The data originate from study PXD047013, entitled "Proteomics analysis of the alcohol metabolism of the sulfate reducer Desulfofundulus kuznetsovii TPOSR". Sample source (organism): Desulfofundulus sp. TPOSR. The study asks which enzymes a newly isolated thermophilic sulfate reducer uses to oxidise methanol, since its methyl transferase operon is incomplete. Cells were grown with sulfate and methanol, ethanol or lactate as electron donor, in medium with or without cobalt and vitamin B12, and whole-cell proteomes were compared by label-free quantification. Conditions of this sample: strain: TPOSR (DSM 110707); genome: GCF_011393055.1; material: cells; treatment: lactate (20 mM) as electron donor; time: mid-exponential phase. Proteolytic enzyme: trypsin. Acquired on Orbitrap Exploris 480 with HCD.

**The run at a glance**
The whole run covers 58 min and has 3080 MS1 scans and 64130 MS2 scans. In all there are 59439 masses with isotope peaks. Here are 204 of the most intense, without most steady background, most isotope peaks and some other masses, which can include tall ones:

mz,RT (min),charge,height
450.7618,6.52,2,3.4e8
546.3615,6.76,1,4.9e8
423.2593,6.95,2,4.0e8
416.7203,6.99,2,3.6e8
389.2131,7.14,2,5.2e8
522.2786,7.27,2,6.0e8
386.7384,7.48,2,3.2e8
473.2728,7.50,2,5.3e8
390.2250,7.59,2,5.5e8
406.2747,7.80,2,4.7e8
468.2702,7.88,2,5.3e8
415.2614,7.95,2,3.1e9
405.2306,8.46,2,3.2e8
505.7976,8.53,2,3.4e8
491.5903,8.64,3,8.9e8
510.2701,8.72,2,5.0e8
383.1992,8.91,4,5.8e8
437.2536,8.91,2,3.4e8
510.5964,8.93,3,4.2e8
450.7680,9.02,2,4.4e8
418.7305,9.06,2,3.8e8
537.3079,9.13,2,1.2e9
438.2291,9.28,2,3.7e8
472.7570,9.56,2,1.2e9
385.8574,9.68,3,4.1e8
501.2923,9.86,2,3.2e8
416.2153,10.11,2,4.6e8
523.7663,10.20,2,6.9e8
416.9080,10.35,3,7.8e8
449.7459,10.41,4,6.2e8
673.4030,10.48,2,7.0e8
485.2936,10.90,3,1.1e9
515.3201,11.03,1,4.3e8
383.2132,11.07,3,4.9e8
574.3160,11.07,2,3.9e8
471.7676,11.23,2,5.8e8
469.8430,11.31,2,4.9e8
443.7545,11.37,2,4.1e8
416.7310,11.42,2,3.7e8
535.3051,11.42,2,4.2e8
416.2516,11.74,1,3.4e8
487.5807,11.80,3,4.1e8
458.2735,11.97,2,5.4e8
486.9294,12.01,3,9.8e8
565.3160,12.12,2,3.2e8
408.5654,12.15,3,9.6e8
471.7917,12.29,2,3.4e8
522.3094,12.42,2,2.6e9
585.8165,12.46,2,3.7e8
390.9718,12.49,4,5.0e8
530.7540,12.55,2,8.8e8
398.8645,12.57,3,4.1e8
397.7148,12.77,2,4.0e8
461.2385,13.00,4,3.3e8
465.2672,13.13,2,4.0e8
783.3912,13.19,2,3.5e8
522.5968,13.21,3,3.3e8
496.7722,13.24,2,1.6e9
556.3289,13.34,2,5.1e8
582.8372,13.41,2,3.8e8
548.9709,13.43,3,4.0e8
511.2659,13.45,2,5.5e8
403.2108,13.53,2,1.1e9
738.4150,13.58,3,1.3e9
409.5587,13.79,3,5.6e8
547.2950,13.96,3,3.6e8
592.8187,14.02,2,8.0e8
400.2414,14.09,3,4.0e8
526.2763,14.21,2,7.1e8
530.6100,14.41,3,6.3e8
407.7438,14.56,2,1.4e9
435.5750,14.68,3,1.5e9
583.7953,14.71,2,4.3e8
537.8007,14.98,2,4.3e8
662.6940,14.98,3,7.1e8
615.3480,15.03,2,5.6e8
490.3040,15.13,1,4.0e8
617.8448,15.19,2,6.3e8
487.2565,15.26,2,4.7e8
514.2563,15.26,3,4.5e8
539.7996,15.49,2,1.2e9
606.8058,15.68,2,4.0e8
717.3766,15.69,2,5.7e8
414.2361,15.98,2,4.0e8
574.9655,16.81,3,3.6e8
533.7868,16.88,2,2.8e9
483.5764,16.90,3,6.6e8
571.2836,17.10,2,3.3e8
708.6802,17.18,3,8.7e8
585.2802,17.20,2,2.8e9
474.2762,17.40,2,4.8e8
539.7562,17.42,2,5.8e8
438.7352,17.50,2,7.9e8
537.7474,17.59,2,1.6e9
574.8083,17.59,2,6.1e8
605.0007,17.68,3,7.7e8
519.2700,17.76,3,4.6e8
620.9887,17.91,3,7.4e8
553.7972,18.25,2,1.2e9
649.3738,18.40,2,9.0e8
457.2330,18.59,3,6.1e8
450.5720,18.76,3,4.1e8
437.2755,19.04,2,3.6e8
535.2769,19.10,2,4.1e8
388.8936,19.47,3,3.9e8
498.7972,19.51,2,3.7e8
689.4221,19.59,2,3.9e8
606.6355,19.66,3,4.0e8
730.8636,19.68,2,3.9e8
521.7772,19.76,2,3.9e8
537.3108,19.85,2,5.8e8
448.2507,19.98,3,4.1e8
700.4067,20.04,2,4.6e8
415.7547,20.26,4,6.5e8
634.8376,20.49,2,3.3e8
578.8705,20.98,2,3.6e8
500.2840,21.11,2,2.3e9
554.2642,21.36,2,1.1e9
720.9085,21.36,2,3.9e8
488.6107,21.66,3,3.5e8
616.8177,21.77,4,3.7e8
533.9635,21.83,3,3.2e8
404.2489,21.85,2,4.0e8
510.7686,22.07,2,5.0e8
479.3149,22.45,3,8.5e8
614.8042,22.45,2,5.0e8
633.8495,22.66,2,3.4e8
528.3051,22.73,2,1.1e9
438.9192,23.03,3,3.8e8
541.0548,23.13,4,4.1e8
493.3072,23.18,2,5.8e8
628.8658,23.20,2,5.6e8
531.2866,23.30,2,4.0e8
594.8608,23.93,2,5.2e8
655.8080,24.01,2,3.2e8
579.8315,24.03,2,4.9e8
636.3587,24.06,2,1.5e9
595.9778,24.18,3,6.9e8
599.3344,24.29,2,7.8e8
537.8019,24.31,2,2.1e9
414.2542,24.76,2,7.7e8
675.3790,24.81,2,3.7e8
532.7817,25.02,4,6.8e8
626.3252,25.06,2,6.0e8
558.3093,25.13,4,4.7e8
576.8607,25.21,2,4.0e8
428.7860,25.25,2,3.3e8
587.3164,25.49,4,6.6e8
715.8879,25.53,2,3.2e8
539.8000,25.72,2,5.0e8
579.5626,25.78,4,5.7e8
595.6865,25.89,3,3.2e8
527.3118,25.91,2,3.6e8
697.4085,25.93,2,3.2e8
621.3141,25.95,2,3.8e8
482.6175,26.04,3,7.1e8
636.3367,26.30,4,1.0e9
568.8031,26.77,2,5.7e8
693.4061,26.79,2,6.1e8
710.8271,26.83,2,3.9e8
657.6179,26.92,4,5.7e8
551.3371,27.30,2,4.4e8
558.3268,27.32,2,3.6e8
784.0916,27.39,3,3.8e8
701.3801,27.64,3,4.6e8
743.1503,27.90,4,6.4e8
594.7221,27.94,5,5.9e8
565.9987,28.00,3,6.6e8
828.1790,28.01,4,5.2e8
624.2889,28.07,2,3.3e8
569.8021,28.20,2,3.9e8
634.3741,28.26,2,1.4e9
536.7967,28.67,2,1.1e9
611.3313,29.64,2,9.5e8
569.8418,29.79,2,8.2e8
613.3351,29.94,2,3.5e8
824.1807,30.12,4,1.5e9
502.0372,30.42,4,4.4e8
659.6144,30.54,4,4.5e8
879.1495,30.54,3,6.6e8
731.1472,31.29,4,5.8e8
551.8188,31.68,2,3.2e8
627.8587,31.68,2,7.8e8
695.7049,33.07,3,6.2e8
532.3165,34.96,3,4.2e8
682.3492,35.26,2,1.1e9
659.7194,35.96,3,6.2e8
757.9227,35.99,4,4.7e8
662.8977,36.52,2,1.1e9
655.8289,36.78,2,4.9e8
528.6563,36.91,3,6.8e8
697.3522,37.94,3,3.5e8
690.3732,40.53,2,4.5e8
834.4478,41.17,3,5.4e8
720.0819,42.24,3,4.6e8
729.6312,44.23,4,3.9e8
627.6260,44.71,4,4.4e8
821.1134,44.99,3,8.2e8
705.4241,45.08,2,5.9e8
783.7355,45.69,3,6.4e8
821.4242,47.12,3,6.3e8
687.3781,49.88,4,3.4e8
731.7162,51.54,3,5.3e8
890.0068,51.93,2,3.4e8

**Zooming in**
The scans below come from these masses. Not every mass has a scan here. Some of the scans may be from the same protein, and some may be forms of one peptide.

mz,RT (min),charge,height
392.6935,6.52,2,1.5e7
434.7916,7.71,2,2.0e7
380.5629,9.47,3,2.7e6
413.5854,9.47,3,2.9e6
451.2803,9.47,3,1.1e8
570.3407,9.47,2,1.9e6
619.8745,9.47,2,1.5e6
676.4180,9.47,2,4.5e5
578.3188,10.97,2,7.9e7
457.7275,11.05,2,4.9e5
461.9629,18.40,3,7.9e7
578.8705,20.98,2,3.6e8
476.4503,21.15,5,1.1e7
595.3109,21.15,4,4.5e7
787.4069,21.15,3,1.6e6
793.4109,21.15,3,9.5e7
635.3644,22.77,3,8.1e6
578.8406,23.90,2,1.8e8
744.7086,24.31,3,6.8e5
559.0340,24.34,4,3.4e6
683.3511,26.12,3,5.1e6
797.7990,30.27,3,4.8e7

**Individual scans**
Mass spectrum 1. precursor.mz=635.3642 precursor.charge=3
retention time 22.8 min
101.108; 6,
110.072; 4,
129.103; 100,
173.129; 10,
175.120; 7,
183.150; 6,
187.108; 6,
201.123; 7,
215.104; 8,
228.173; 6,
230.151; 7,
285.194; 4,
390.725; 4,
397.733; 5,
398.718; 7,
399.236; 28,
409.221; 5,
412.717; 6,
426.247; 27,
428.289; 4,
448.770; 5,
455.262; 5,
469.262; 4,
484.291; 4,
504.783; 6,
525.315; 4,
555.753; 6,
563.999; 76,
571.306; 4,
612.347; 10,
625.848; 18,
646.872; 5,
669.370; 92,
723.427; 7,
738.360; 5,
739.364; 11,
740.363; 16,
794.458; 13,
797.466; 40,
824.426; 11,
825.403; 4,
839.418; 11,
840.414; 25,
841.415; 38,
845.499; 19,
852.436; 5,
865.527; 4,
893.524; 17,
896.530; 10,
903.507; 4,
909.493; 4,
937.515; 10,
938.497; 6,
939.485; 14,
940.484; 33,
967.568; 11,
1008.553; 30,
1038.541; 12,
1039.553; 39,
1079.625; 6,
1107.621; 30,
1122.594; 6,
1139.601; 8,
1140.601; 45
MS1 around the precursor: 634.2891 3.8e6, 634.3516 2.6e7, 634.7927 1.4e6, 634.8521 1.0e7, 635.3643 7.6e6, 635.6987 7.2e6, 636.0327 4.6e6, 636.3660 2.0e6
Fragment ions:
175.120,y1
426.247,y4
525.315,y5
612.347,y6
669.370,y7
797.466,y8
399.236,y8²⁺
896.530,y9
448.770,y9²⁺
967.568,y10
484.291,y10²⁺
845.499,y16²⁺
563.999,y16³⁺
215.104,b2
824.426,b7
412.717,b7²⁺
937.515,b8
469.262,b8²⁺
1008.553,b9
504.783,b9²⁺
1107.621,b10
646.872,b12²⁺
409.221,y4-NH3
390.725,y8-NH3²⁺
187.108,a2
1079.625,a10
285.194,int VKG
101.108,immonium K
Matches:
  VDPERNLLAVKGSVPGPR	0.99

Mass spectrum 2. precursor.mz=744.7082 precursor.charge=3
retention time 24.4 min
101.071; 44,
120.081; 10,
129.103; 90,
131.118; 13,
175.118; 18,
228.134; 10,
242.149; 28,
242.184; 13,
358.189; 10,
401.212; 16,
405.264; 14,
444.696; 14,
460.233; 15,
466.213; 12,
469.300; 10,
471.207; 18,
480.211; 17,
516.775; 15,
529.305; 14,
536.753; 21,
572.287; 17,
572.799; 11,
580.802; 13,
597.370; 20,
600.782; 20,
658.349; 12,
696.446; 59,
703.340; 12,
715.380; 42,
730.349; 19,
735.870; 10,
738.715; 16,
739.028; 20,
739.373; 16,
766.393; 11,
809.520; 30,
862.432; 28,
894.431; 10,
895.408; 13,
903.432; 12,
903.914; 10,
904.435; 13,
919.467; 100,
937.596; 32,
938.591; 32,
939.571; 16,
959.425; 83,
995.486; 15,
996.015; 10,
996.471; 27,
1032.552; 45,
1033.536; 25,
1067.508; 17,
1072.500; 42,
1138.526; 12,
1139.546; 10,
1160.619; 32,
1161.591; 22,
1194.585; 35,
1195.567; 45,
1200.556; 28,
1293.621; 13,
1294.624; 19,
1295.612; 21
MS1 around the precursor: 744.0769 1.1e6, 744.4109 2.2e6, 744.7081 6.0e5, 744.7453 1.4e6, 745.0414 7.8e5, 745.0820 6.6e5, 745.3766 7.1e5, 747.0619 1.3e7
Fragment ions:
175.118,y1
401.212,y3
529.305,y4
658.349,y5
715.380,y6
358.189,y6²⁺
862.432,y7
919.467,y8
460.233,y8²⁺
1032.552,y9
516.775,y9²⁺
1160.619,y10
580.802,y10²⁺
444.696,b8²⁺
959.425,b9
480.211,b9²⁺
1072.500,b10
536.753,b10²⁺
1200.556,b11
600.782,b11²⁺
572.287,y10-NH3²⁺
471.207,b9-H2O²⁺
739.028,precursor-NH3³⁺
242.149,int IQ
101.071,immonium Q
120.081,immonium F
Matches:
  T(-18.01)PERDGYSAIQLGFGEKPER	0.30
  TPERDGYS(-18.01)AIQLGFGEKPER	0.20
  TPERD(-18.01)GYSAIQLGFGEKPER	0.20
  TPE(-18.01)RDGYSAIQLGFGEKPER	0.15
Positional isomers that this scan does not fully resolve.

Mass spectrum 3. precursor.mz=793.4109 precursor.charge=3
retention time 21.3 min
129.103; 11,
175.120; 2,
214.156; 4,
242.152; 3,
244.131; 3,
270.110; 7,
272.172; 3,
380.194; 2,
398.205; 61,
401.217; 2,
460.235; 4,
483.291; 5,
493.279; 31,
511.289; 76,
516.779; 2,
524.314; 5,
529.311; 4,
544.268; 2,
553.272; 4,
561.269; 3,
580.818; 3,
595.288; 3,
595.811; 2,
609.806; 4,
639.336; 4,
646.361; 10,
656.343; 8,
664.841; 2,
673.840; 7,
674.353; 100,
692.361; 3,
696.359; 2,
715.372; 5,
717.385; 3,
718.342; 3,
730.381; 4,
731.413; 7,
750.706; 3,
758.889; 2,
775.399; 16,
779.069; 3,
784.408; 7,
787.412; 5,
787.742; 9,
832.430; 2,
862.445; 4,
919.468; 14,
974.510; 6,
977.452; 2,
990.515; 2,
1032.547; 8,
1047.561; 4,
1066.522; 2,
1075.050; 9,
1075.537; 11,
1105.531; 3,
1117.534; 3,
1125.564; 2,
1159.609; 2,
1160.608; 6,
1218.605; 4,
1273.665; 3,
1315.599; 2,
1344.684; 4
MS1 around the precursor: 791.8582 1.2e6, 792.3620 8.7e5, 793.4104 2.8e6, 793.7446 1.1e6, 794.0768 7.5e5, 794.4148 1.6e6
Fragment ions:
175.120,y1
401.217,y3
529.311,y4
715.372,y6
862.445,y7
919.468,y8
460.235,y8²⁺
1032.547,y9
516.779,y9²⁺
1160.608,y10
580.818,y10²⁺
1075.050,y19²⁺
1125.564,y20²⁺
750.706,y20³⁺
784.408,b7
1105.531,b10
553.272,b10²⁺
1218.605,b11
609.806,b11²⁺
673.840,b12²⁺
730.381,b13²⁺
758.889,b14²⁺
832.430,b15²⁺
511.289,y4-H2O
1066.522,y19-NH3²⁺
544.268,b10-H2O²⁺
664.841,b12-H2O²⁺
787.412,precursor-H2O³⁺
787.742,precursor-NH3³⁺
Matches:
  KTPERDGYSAIQLGFGEKPER	0.99

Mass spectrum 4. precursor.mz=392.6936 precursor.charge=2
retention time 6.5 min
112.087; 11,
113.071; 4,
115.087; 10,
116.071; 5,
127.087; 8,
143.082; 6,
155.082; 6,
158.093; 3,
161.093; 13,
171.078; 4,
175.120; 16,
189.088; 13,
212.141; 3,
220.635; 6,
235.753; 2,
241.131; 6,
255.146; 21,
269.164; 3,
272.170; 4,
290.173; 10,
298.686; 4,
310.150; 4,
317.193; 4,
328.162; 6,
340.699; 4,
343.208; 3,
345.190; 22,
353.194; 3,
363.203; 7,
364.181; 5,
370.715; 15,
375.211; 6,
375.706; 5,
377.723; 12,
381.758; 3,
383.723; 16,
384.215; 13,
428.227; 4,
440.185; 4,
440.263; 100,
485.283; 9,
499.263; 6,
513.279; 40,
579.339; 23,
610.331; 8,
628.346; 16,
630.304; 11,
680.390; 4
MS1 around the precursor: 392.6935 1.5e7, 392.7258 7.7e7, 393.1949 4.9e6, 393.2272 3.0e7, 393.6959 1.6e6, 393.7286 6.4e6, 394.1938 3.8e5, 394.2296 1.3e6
Fragment ions:
428.227,y4
499.263,y5
630.304,y6
364.181,y7²⁺
155.082,b2
241.131,y5-H2O²⁺
127.087,a2
Matches:
  GPMAHGSK	0.90

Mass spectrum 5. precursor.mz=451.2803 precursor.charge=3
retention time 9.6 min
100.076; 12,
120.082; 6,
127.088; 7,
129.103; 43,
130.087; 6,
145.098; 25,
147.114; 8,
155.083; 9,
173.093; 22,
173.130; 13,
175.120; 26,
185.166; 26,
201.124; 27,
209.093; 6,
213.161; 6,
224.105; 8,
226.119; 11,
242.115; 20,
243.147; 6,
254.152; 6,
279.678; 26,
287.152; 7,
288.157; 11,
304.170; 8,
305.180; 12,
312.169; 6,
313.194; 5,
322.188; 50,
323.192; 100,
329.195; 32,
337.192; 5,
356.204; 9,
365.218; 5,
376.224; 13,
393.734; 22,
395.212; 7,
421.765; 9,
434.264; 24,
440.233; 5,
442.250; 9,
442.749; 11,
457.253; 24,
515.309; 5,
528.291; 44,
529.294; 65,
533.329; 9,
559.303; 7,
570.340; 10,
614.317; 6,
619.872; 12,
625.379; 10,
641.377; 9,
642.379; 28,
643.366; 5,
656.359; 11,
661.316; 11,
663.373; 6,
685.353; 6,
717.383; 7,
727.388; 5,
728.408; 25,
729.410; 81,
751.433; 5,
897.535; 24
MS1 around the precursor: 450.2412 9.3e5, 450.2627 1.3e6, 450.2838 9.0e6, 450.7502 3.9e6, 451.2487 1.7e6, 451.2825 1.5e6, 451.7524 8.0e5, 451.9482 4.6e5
Fragment ions:
147.114,y1
365.218,y3
559.303,y5
897.535,y8
570.340,y10²⁺
619.872,y11²⁺
213.161,b2
129.103,y1-H2O
130.087,y1-NH3
201.124,y2-NH3
185.166,a2
120.082,immonium F
Matches:
  LVNKPLKGHFAK	0.90

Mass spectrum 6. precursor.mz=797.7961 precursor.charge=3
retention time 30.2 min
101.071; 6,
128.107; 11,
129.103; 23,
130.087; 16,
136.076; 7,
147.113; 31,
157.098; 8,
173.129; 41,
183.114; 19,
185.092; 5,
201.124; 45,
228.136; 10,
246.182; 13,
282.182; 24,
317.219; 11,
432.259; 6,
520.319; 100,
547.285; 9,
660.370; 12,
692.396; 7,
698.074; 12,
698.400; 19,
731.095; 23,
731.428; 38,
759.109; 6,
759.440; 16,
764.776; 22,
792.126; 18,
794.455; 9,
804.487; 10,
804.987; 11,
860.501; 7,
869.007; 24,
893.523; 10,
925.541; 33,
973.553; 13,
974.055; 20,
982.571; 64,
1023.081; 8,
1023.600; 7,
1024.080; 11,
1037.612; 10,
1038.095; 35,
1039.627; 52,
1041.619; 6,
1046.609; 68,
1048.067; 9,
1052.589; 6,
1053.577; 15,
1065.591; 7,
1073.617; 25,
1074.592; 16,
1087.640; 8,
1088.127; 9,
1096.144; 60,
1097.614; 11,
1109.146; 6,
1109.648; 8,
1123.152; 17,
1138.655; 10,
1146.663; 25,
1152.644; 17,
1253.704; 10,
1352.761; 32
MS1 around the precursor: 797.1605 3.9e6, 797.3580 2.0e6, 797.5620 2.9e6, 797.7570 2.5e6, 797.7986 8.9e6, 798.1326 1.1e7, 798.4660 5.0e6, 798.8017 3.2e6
Fragment ions:
147.113,y1
246.182,y2
317.219,y3
1039.627,y9
520.319,y9²⁺
1253.704,y11
804.487,y14²⁺
869.007,y15²⁺
925.541,y16²⁺
1046.609,y18²⁺
698.074,y18³⁺
1096.144,y19²⁺
731.095,y19³⁺
1146.663,y20²⁺
764.776,y20³⁺
201.124,b2
982.571,b9
1138.655,b10
1352.761,b12
1038.095,b18²⁺
1073.617,b19²⁺
1123.152,b20²⁺
129.103,y1-H2O
130.087,y1-NH3
860.501,y15-NH3²⁺
973.553,y17-H2O²⁺
974.055,y17-NH3²⁺
1037.612,y18-H2O²⁺
1087.640,y19-NH3²⁺
183.114,b2-H2O
282.182,b3-H2O
173.129,a2
792.126,precursor-NH3³⁺
228.136,int VQ
101.071,immonium Q
731.428,y19³⁺+i
804.987,y14²⁺+i
Matches:
  VTVQNLEVVRVDPERNLLAVK	0.99

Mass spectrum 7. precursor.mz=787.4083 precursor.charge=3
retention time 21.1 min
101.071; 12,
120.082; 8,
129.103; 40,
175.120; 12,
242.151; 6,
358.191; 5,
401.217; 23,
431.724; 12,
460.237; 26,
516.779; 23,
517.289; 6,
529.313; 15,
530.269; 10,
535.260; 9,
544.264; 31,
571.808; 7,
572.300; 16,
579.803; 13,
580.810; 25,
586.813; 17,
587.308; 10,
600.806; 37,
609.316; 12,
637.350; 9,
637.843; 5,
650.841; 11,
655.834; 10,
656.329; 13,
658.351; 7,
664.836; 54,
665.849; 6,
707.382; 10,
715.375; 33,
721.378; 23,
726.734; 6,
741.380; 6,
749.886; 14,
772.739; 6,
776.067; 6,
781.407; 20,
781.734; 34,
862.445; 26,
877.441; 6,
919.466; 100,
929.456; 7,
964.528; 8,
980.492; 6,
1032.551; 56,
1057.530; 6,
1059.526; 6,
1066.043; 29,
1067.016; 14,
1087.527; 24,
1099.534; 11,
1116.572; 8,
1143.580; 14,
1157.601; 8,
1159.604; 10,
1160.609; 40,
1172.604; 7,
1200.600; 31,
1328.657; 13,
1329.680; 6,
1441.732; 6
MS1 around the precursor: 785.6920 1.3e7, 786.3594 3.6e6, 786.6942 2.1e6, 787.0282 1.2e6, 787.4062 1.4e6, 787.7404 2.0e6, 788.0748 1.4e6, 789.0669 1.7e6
Fragment ions:
175.120,y1
401.217,y3
529.313,y4
658.351,y5
715.375,y6
358.191,y6²⁺
862.445,y7
431.724,y7²⁺
919.466,y8
460.237,y8²⁺
1032.551,y9
516.779,y9²⁺
1160.609,y10
580.810,y10²⁺
637.350,y11²⁺
707.382,y13²⁺
1066.043,y19²⁺
1116.572,y20²⁺
1087.527,b10
544.264,b10²⁺
1200.600,b11
600.806,b11²⁺
1328.657,b12
664.836,b12²⁺
721.378,b13²⁺
749.886,b14²⁺
1143.580,y10-NH3
571.808,y10-H2O²⁺
572.300,y10-NH3²⁺
1057.530,y19-NH3²⁺
929.456,b8-H2O
535.260,b10-H2O²⁺
655.834,b12-H2O²⁺
656.329,b12-NH3²⁺
741.380,b14-NH3²⁺
1059.526,a10
1172.604,a11
781.407,precursor-H2O³⁺
781.734,precursor-NH3³⁺
242.151,int IQ
101.071,immonium Q
120.082,immonium F
Matches:
  KTPERDGYS(-18.01)AIQLGFGEKPER	0.45
  KTPERD(-18.01)GYSAIQLGFGEKPER	0.20
  KTPE(-18.01)RDGYSAIQLGFGEKPER	0.20
Positional isomers that this scan does not fully resolve.

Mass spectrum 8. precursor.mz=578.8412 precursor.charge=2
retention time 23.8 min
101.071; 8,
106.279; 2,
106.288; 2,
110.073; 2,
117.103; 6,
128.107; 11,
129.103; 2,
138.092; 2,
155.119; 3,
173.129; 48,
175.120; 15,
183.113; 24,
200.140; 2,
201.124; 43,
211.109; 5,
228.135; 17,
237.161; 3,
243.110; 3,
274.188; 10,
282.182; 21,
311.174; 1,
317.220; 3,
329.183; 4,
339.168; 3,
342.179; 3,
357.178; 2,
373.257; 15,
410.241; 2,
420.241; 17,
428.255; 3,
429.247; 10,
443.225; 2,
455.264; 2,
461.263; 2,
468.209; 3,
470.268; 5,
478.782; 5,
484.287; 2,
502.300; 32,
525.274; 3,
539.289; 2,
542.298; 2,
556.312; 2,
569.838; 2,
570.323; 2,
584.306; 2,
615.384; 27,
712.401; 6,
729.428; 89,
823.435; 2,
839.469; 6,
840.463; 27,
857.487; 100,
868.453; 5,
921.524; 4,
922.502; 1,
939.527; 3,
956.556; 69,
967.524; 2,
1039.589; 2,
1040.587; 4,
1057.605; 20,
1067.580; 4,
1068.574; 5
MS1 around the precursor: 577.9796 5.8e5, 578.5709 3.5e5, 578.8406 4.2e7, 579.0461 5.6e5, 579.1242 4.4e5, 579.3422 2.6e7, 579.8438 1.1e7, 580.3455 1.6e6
Fragment ions:
175.120,y1
274.188,y2
373.257,y3
502.300,y4
615.384,y5
729.428,y6
857.487,y7
429.247,y7²⁺
956.556,y8
478.782,y8²⁺
1057.605,y9
201.124,b2
428.255,b4
542.298,b5
484.287,y4-H2O
712.401,y6-NH3
839.469,y7-H2O
840.463,y7-NH3
420.241,y7-H2O²⁺
939.527,y8-NH3
470.268,y8-NH3²⁺
1039.589,y9-H2O
1040.587,y9-NH3
183.113,b2-H2O
282.182,b3-H2O
410.241,b4-H2O
525.274,b5-NH3
173.129,a2
569.838,precursor-H2O²⁺
570.323,precursor-NH3²⁺
200.140,int VQ-CO
228.135,int VQ
243.110,int QN
311.174,int TVQ-H2O
329.183,int TVQ
339.168,int NLE-H2O
342.179,int VQN
357.178,int NLE
443.225,int TVQN
455.264,int VQNL
101.071,immonium Q
Matches:
  VTVQNLEVVR	0.99

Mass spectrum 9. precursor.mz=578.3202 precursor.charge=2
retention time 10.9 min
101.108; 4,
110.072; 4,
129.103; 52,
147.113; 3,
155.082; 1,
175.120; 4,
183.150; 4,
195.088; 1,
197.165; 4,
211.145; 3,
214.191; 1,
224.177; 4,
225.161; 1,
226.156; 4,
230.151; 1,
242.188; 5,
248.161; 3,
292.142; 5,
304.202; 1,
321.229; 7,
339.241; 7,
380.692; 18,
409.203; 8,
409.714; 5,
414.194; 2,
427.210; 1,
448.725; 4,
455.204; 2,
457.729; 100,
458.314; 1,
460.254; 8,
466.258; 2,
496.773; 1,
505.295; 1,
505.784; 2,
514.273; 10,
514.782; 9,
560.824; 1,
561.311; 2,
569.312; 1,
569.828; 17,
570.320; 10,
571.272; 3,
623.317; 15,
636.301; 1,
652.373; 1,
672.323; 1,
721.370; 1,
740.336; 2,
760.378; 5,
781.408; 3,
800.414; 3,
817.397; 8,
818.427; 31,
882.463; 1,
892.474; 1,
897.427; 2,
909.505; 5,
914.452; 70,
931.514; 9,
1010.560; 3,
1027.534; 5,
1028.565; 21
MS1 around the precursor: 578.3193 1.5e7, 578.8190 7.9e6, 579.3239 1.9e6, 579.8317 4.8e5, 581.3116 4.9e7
Fragment ions:
175.120,y1
460.254,y4
623.317,y5
760.378,y6
380.692,y6²⁺
817.397,y7
409.203,y7²⁺
914.452,y8
457.729,y8²⁺
1027.534,y9
514.273,y9²⁺
242.188,b2
339.241,b3
897.427,y8-NH3
448.725,y8-H2O²⁺
224.177,b2-H2O
225.161,b2-NH3
321.229,b3-H2O
101.108,a1
214.191,a2
569.312,precursor-H2O²⁺
155.082,int PG
183.150,int LP-CO
195.088,int GH
211.145,int LP
292.142,int PGH
455.204,int PGHY
110.072,immonium H
Matches:
  KLPGHYGVER	0.99

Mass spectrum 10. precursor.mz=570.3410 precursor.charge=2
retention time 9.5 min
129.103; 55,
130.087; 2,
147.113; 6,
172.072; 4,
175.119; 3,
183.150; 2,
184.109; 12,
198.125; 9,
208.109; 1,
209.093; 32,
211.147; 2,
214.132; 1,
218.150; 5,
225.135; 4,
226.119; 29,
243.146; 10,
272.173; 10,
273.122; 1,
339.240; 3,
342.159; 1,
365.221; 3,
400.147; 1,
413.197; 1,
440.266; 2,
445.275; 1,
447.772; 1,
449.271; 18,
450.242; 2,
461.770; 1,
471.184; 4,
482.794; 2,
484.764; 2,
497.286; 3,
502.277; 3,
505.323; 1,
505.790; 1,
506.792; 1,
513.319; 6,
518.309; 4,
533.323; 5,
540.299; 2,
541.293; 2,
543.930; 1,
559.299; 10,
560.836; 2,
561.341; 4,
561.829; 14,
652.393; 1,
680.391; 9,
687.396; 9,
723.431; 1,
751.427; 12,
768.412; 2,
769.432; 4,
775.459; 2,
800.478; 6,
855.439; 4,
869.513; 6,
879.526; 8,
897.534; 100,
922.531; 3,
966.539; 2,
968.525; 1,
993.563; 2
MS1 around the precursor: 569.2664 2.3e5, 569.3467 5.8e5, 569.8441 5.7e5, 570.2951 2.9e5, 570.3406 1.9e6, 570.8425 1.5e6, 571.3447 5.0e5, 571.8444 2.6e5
Against scan 5, the neutral mass is about 212.15 Da lighter. The two peak together, so the shorter may have broken off the longer in the ion source. Shared peaks include scan 5's y1, y3, y5 and y8.
Fragment ions:
147.113,y1
218.150,y2
365.221,y3
502.277,y4
559.299,y5
687.396,y6
800.478,y7
897.534,y8
449.271,y8²⁺
513.319,y9²⁺
243.146,b2
775.459,b7
922.531,b8
461.770,b8²⁺
993.563,b9
497.286,b9²⁺
129.103,y1-H2O
130.087,y1-NH3
225.135,b2-H2O
226.119,b2-NH3
561.341,precursor-H2O²⁺
561.829,precursor-NH3²⁺
183.150,int PL-CO
211.147,int PL
339.240,int KPL
342.159,int GHF
413.197,int GHFA
533.323,int PLKGH
680.391,int PLKGHF
Matches:
  NKPLKGHFAK	0.99

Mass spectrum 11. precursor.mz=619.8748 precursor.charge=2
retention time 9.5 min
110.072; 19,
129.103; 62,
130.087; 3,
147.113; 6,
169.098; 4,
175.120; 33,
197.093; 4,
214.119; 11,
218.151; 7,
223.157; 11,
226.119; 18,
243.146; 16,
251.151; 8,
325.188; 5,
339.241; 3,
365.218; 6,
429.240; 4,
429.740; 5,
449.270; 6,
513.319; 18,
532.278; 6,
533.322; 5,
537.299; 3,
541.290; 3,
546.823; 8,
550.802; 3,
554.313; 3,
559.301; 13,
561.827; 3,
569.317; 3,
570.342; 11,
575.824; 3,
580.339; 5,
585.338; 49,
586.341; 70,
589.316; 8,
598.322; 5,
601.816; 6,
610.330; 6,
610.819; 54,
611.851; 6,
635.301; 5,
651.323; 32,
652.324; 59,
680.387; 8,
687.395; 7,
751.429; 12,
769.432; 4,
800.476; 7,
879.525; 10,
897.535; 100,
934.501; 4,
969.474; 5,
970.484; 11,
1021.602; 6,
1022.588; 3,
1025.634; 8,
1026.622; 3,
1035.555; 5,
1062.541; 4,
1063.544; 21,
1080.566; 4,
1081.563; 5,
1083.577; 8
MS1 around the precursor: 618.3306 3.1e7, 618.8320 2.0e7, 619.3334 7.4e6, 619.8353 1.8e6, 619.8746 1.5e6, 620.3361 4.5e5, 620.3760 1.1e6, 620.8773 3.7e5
Relative to scan 10, the neutral mass is about 99.07 Da heavier. The two peak together, so the shorter may have broken off the longer in the ion source. The peaks in common include scan 10's y2, y3, y5, y6, y7, y8, y8²⁺ and y9²⁺. Shifted by that mass, divided by the ion's charge: that scan's b8 to 1021.602 (b9 here), b9²⁺ to 546.823 (b10²⁺ here).
Fragment ions:
147.113,y1
218.151,y2
365.218,y3
559.301,y5
687.395,y6
800.476,y7
897.535,y8
449.270,y8²⁺
1025.634,y9
513.319,y9²⁺
570.342,y10²⁺
214.119,b2
1021.602,b9
546.823,b10²⁺
129.103,y1-H2O
130.087,y1-NH3
561.827,y10-NH3²⁺
197.093,b2-NH3
325.188,b3-NH3
339.241,int KPL
533.322,int PLKGH
680.387,int PLKGHF
110.072,immonium H
Matches:
  VNKPLKGHFAK	0.99

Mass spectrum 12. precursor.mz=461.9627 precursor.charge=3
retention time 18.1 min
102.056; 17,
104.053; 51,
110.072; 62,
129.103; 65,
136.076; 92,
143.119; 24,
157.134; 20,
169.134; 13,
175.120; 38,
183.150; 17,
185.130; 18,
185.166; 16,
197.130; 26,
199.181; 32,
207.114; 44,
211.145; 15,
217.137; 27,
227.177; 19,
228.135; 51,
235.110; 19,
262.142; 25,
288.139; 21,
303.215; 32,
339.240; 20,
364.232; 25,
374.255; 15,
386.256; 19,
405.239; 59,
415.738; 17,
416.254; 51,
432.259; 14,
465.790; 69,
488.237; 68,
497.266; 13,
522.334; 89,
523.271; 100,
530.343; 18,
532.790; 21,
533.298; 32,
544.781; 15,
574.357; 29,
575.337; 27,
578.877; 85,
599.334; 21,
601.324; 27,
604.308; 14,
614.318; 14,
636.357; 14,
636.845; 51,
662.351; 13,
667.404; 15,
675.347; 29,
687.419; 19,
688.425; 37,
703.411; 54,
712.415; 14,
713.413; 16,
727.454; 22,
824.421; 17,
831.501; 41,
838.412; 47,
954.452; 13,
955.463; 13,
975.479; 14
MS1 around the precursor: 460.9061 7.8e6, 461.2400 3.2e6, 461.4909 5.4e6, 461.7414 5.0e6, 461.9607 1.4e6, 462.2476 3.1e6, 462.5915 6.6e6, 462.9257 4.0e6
Fragment ions:
175.120,y1
374.255,y3
703.411,y6
831.501,y7
416.254,y7²⁺
465.790,y8²⁺
522.334,y9²⁺
578.877,y10²⁺
386.256,y10³⁺
228.135,b3
102.056,immonium E
Matches:
  GGLLLVKETVKAR	0.99
Apparently also in the isolation window: IALLHYADGEKR, charge 3, m/z 462.59; its peaks: b2 185.130, y2 303.215, y3 432.259, y5 604.308, y6 675.347, y7 838.412

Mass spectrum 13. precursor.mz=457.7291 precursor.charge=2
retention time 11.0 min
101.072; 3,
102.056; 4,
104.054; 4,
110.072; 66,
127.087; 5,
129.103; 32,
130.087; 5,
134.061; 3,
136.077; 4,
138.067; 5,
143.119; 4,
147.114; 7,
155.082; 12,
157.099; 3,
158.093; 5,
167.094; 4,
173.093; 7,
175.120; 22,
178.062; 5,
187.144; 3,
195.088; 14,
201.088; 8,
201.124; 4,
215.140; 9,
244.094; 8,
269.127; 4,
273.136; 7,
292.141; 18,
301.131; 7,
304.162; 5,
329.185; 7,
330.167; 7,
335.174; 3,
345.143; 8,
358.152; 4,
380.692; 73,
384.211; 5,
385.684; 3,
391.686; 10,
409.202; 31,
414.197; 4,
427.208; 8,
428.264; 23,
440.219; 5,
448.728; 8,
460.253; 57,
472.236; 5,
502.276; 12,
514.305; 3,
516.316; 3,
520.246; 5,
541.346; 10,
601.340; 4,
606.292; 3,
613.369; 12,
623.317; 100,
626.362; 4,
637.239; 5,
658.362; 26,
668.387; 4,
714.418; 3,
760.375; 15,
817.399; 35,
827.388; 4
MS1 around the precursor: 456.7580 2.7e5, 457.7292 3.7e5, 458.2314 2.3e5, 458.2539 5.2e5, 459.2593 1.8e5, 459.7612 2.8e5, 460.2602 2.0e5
Relative to scan 9, this peptide measures about 241.18 Da lighter. Shared peaks include scan 9's y1, y4, y5, y6, y6²⁺, y7 and y7²⁺.
Fragment ions:
175.120,y1
304.162,y2
460.253,y4
623.317,y5
760.375,y6
380.692,y6²⁺
817.399,y7
409.202,y7²⁺
155.082,b2
292.141,b3
158.093,y1-NH3
606.292,y5-NH3
127.087,a2
448.728,precursor-H2O²⁺
129.103,int GV-CO
157.099,int GV
167.094,int GH-CO
195.088,int GH
273.136,int HY-CO
301.131,int HY
358.152,int GHY
102.056,immonium E
110.072,immonium H
136.077,immonium Y
Matches:
  PGHYGVER	0.99

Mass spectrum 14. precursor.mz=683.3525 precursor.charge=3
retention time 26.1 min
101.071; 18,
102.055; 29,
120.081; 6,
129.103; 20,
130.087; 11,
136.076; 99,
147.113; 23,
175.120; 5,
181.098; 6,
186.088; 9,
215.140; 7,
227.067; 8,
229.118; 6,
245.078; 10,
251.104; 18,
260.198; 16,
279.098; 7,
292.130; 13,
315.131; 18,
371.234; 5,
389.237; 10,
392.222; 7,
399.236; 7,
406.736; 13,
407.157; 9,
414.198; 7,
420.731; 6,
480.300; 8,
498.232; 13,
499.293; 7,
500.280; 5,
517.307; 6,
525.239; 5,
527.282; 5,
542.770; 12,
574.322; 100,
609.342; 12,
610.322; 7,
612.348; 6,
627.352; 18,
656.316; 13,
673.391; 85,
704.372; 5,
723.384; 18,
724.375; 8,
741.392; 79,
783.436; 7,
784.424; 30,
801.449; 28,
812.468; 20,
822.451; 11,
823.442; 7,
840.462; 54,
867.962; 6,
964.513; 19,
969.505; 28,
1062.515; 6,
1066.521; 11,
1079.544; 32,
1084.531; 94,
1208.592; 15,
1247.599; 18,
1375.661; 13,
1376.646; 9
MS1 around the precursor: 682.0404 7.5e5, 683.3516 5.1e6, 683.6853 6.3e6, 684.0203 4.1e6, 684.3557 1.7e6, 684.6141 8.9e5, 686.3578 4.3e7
Fragment ions:
147.113,y1
260.198,y2
389.237,y3
574.322,y5
673.391,y6
801.449,y7
964.513,y8
1079.544,y9
1208.592,y10
399.236,b3
627.352,b5
741.392,b6
840.462,b7
420.731,b7²⁺
969.505,b8
1084.531,b9
542.770,b9²⁺
1247.599,b10
1375.661,b11
129.103,y1-H2O
130.087,y1-NH3
371.234,y3-H2O
499.293,y4-H2O
783.436,y7-H2O
784.424,y7-NH3
392.222,y7-H2O²⁺
1062.515,y9-NH3
480.300,b4-H2O
609.342,b5-H2O
610.322,b5-NH3
723.384,b6-H2O
822.451,b7-H2O
823.442,b7-NH3
1066.521,b9-H2O
102.055,a1
215.140,a2
812.468,a7
186.088,int GQ
227.067,int ED-H2O
229.118,int VE
245.078,int ED
251.104,int DY-CO
279.098,int DY
292.130,int YQ
315.131,int GQE
407.157,int DYQ
414.198,int VGQE
101.071,immonium Q
136.076,immonium Y
Matches:
  ELRVENVEDYQVGQEIK	0.99

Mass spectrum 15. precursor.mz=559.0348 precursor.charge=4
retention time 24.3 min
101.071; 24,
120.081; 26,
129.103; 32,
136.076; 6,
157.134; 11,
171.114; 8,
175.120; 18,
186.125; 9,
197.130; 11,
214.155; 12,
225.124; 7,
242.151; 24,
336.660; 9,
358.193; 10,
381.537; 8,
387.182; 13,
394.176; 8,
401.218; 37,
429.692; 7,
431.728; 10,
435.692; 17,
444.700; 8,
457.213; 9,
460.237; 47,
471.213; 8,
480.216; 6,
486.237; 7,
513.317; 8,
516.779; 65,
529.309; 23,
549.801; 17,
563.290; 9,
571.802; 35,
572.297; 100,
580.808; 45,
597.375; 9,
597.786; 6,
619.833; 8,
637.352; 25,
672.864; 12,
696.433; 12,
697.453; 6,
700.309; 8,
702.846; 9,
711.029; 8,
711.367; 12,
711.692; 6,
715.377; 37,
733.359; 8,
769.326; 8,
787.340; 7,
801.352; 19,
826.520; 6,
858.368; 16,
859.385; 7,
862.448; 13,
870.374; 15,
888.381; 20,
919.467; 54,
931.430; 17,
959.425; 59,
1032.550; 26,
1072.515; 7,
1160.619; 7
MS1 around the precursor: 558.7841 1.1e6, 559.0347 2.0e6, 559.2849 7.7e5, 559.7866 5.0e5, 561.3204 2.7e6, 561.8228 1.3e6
Fragment ions: no ion series assigned
Matches: not identified

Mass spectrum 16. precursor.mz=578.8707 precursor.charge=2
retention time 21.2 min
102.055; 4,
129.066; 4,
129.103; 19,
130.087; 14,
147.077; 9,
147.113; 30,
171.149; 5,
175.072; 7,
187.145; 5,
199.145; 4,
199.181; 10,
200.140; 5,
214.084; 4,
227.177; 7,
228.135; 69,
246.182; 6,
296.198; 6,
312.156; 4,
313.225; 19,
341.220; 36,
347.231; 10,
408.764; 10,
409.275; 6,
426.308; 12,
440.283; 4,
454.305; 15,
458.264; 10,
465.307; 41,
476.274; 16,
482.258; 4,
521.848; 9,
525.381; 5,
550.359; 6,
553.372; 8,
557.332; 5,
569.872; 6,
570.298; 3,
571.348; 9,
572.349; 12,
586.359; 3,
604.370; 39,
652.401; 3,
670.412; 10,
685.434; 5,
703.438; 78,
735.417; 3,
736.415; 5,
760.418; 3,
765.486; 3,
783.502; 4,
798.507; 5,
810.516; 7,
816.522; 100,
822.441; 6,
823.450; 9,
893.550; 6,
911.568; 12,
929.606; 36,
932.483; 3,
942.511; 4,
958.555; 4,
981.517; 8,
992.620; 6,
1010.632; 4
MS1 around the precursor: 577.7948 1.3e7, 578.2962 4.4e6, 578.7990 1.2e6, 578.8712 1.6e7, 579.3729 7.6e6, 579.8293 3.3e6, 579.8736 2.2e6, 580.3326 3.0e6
Relative to scan 12, the neutral mass is about 227.14 Da lighter. The peaks in common include scan 12's b3. Shifted by that mass, divided by the ion's charge: that scan's y3 to 147.113 (y1 here), y6 to 476.274 (y4 here), y7 to 604.370 (y5 here), y9²⁺ to 408.764 (y7²⁺ here), y10²⁺ to 465.307 (y8²⁺ here).
Fragment ions:
147.113,y1
246.182,y2
347.231,y3
476.274,y4
604.370,y5
703.438,y6
816.522,y7
408.764,y7²⁺
929.606,y8
465.307,y8²⁺
521.848,y9²⁺
550.359,y10²⁺
228.135,b3
341.220,b4
454.305,b5
553.372,b6
810.516,b8
911.568,b9
1010.632,b10
129.103,y1-H2O
130.087,y1-NH3
458.264,y4-H2O
586.359,y5-H2O
798.507,y7-H2O
893.550,b9-H2O
992.620,b10-H2O
200.140,a3
313.225,a4
426.308,a5
525.381,a6
199.181,int LL-CO
227.177,int LL
102.055,immonium E
Matches:
  GGLLLVKETVK	0.99

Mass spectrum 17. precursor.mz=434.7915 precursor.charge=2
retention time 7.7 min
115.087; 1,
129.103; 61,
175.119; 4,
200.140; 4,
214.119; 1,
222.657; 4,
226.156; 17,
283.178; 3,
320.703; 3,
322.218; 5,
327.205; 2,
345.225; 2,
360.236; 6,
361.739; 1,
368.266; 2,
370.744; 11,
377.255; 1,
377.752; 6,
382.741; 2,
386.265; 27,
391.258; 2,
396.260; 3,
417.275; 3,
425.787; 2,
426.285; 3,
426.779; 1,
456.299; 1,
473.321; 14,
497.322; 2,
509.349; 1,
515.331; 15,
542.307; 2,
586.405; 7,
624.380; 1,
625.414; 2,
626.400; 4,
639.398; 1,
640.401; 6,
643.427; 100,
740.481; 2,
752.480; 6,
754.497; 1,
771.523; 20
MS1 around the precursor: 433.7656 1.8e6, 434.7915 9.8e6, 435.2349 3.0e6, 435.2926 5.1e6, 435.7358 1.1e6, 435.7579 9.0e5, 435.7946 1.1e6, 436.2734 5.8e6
Fragment ions:
360.236,y3
473.321,y4
586.405,y5
643.427,y6
322.218,y6²⁺
771.523,y7
386.265,y7²⁺
226.156,b2
283.178,b3
396.260,b4
509.349,b5
361.739,b7²⁺
129.103,y1-H2O
456.299,y4-NH3
626.400,y6-NH3
754.497,y7-NH3
377.752,y7-NH3²⁺
368.266,a4
425.787,precursor-H2O²⁺
Matches:
  PKGILGRK	0.99

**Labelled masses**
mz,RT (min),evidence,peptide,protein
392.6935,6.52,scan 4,GPMAHGSK,rplC
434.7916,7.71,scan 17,PKGILGRK,rplC
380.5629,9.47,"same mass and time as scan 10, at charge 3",NKPLKGHFAK,rplC
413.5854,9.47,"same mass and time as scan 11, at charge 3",VNKPLKGHFAK,rplC
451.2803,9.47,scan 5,LVNKPLKGHFAK,rplC
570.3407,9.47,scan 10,NKPLKGHFAK,rplC
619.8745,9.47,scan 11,VNKPLKGHFAK,rplC
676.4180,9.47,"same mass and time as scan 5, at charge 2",LVNKPLKGHFAK,rplC
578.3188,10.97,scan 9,KLPGHYGVER,rplC
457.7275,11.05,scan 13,PGHYGVER,rplC
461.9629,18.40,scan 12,GGLLLVKETVKAR,rplC
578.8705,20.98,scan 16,GGLLLVKETVK,rplC
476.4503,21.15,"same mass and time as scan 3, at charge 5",KTPERDGYSAIQLGFGEKPER,rplC
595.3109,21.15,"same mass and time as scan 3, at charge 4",KTPERDGYSAIQLGFGEKPER,rplC
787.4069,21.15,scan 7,KTPERDGYS(-18.01)AIQLGFGEKPER (site uncertain),rplC
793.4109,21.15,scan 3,KTPERDGYSAIQLGFGEKPER,rplC
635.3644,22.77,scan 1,VDPERNLLAVKGSVPGPR,rplC
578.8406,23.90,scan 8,VTVQNLEVVR,rplC
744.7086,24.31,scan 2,T(-18.01)PERDGYSAIQLGFGEKPER (site uncertain),rplC
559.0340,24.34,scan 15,not assigned,-
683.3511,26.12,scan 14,ELRVENVEDYQVGQEIK,rplC
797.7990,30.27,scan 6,VTVQNLEVVRVDPERNLLAVK,rplC

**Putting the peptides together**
- Scans 1, 2, 3, 4, 5, 6, 7, 8, 9, 10, 11, 12, 13, 14, 16 and 17: 15 peptides of Large ribosomal subunit protein uL3 (rplC, A0A1M6G7L0, Desulfofundulus thermosubterraneus). These scans cover residues 2-9, 39-71, 82-98, 131-138 and 159-209 of its 209 residues.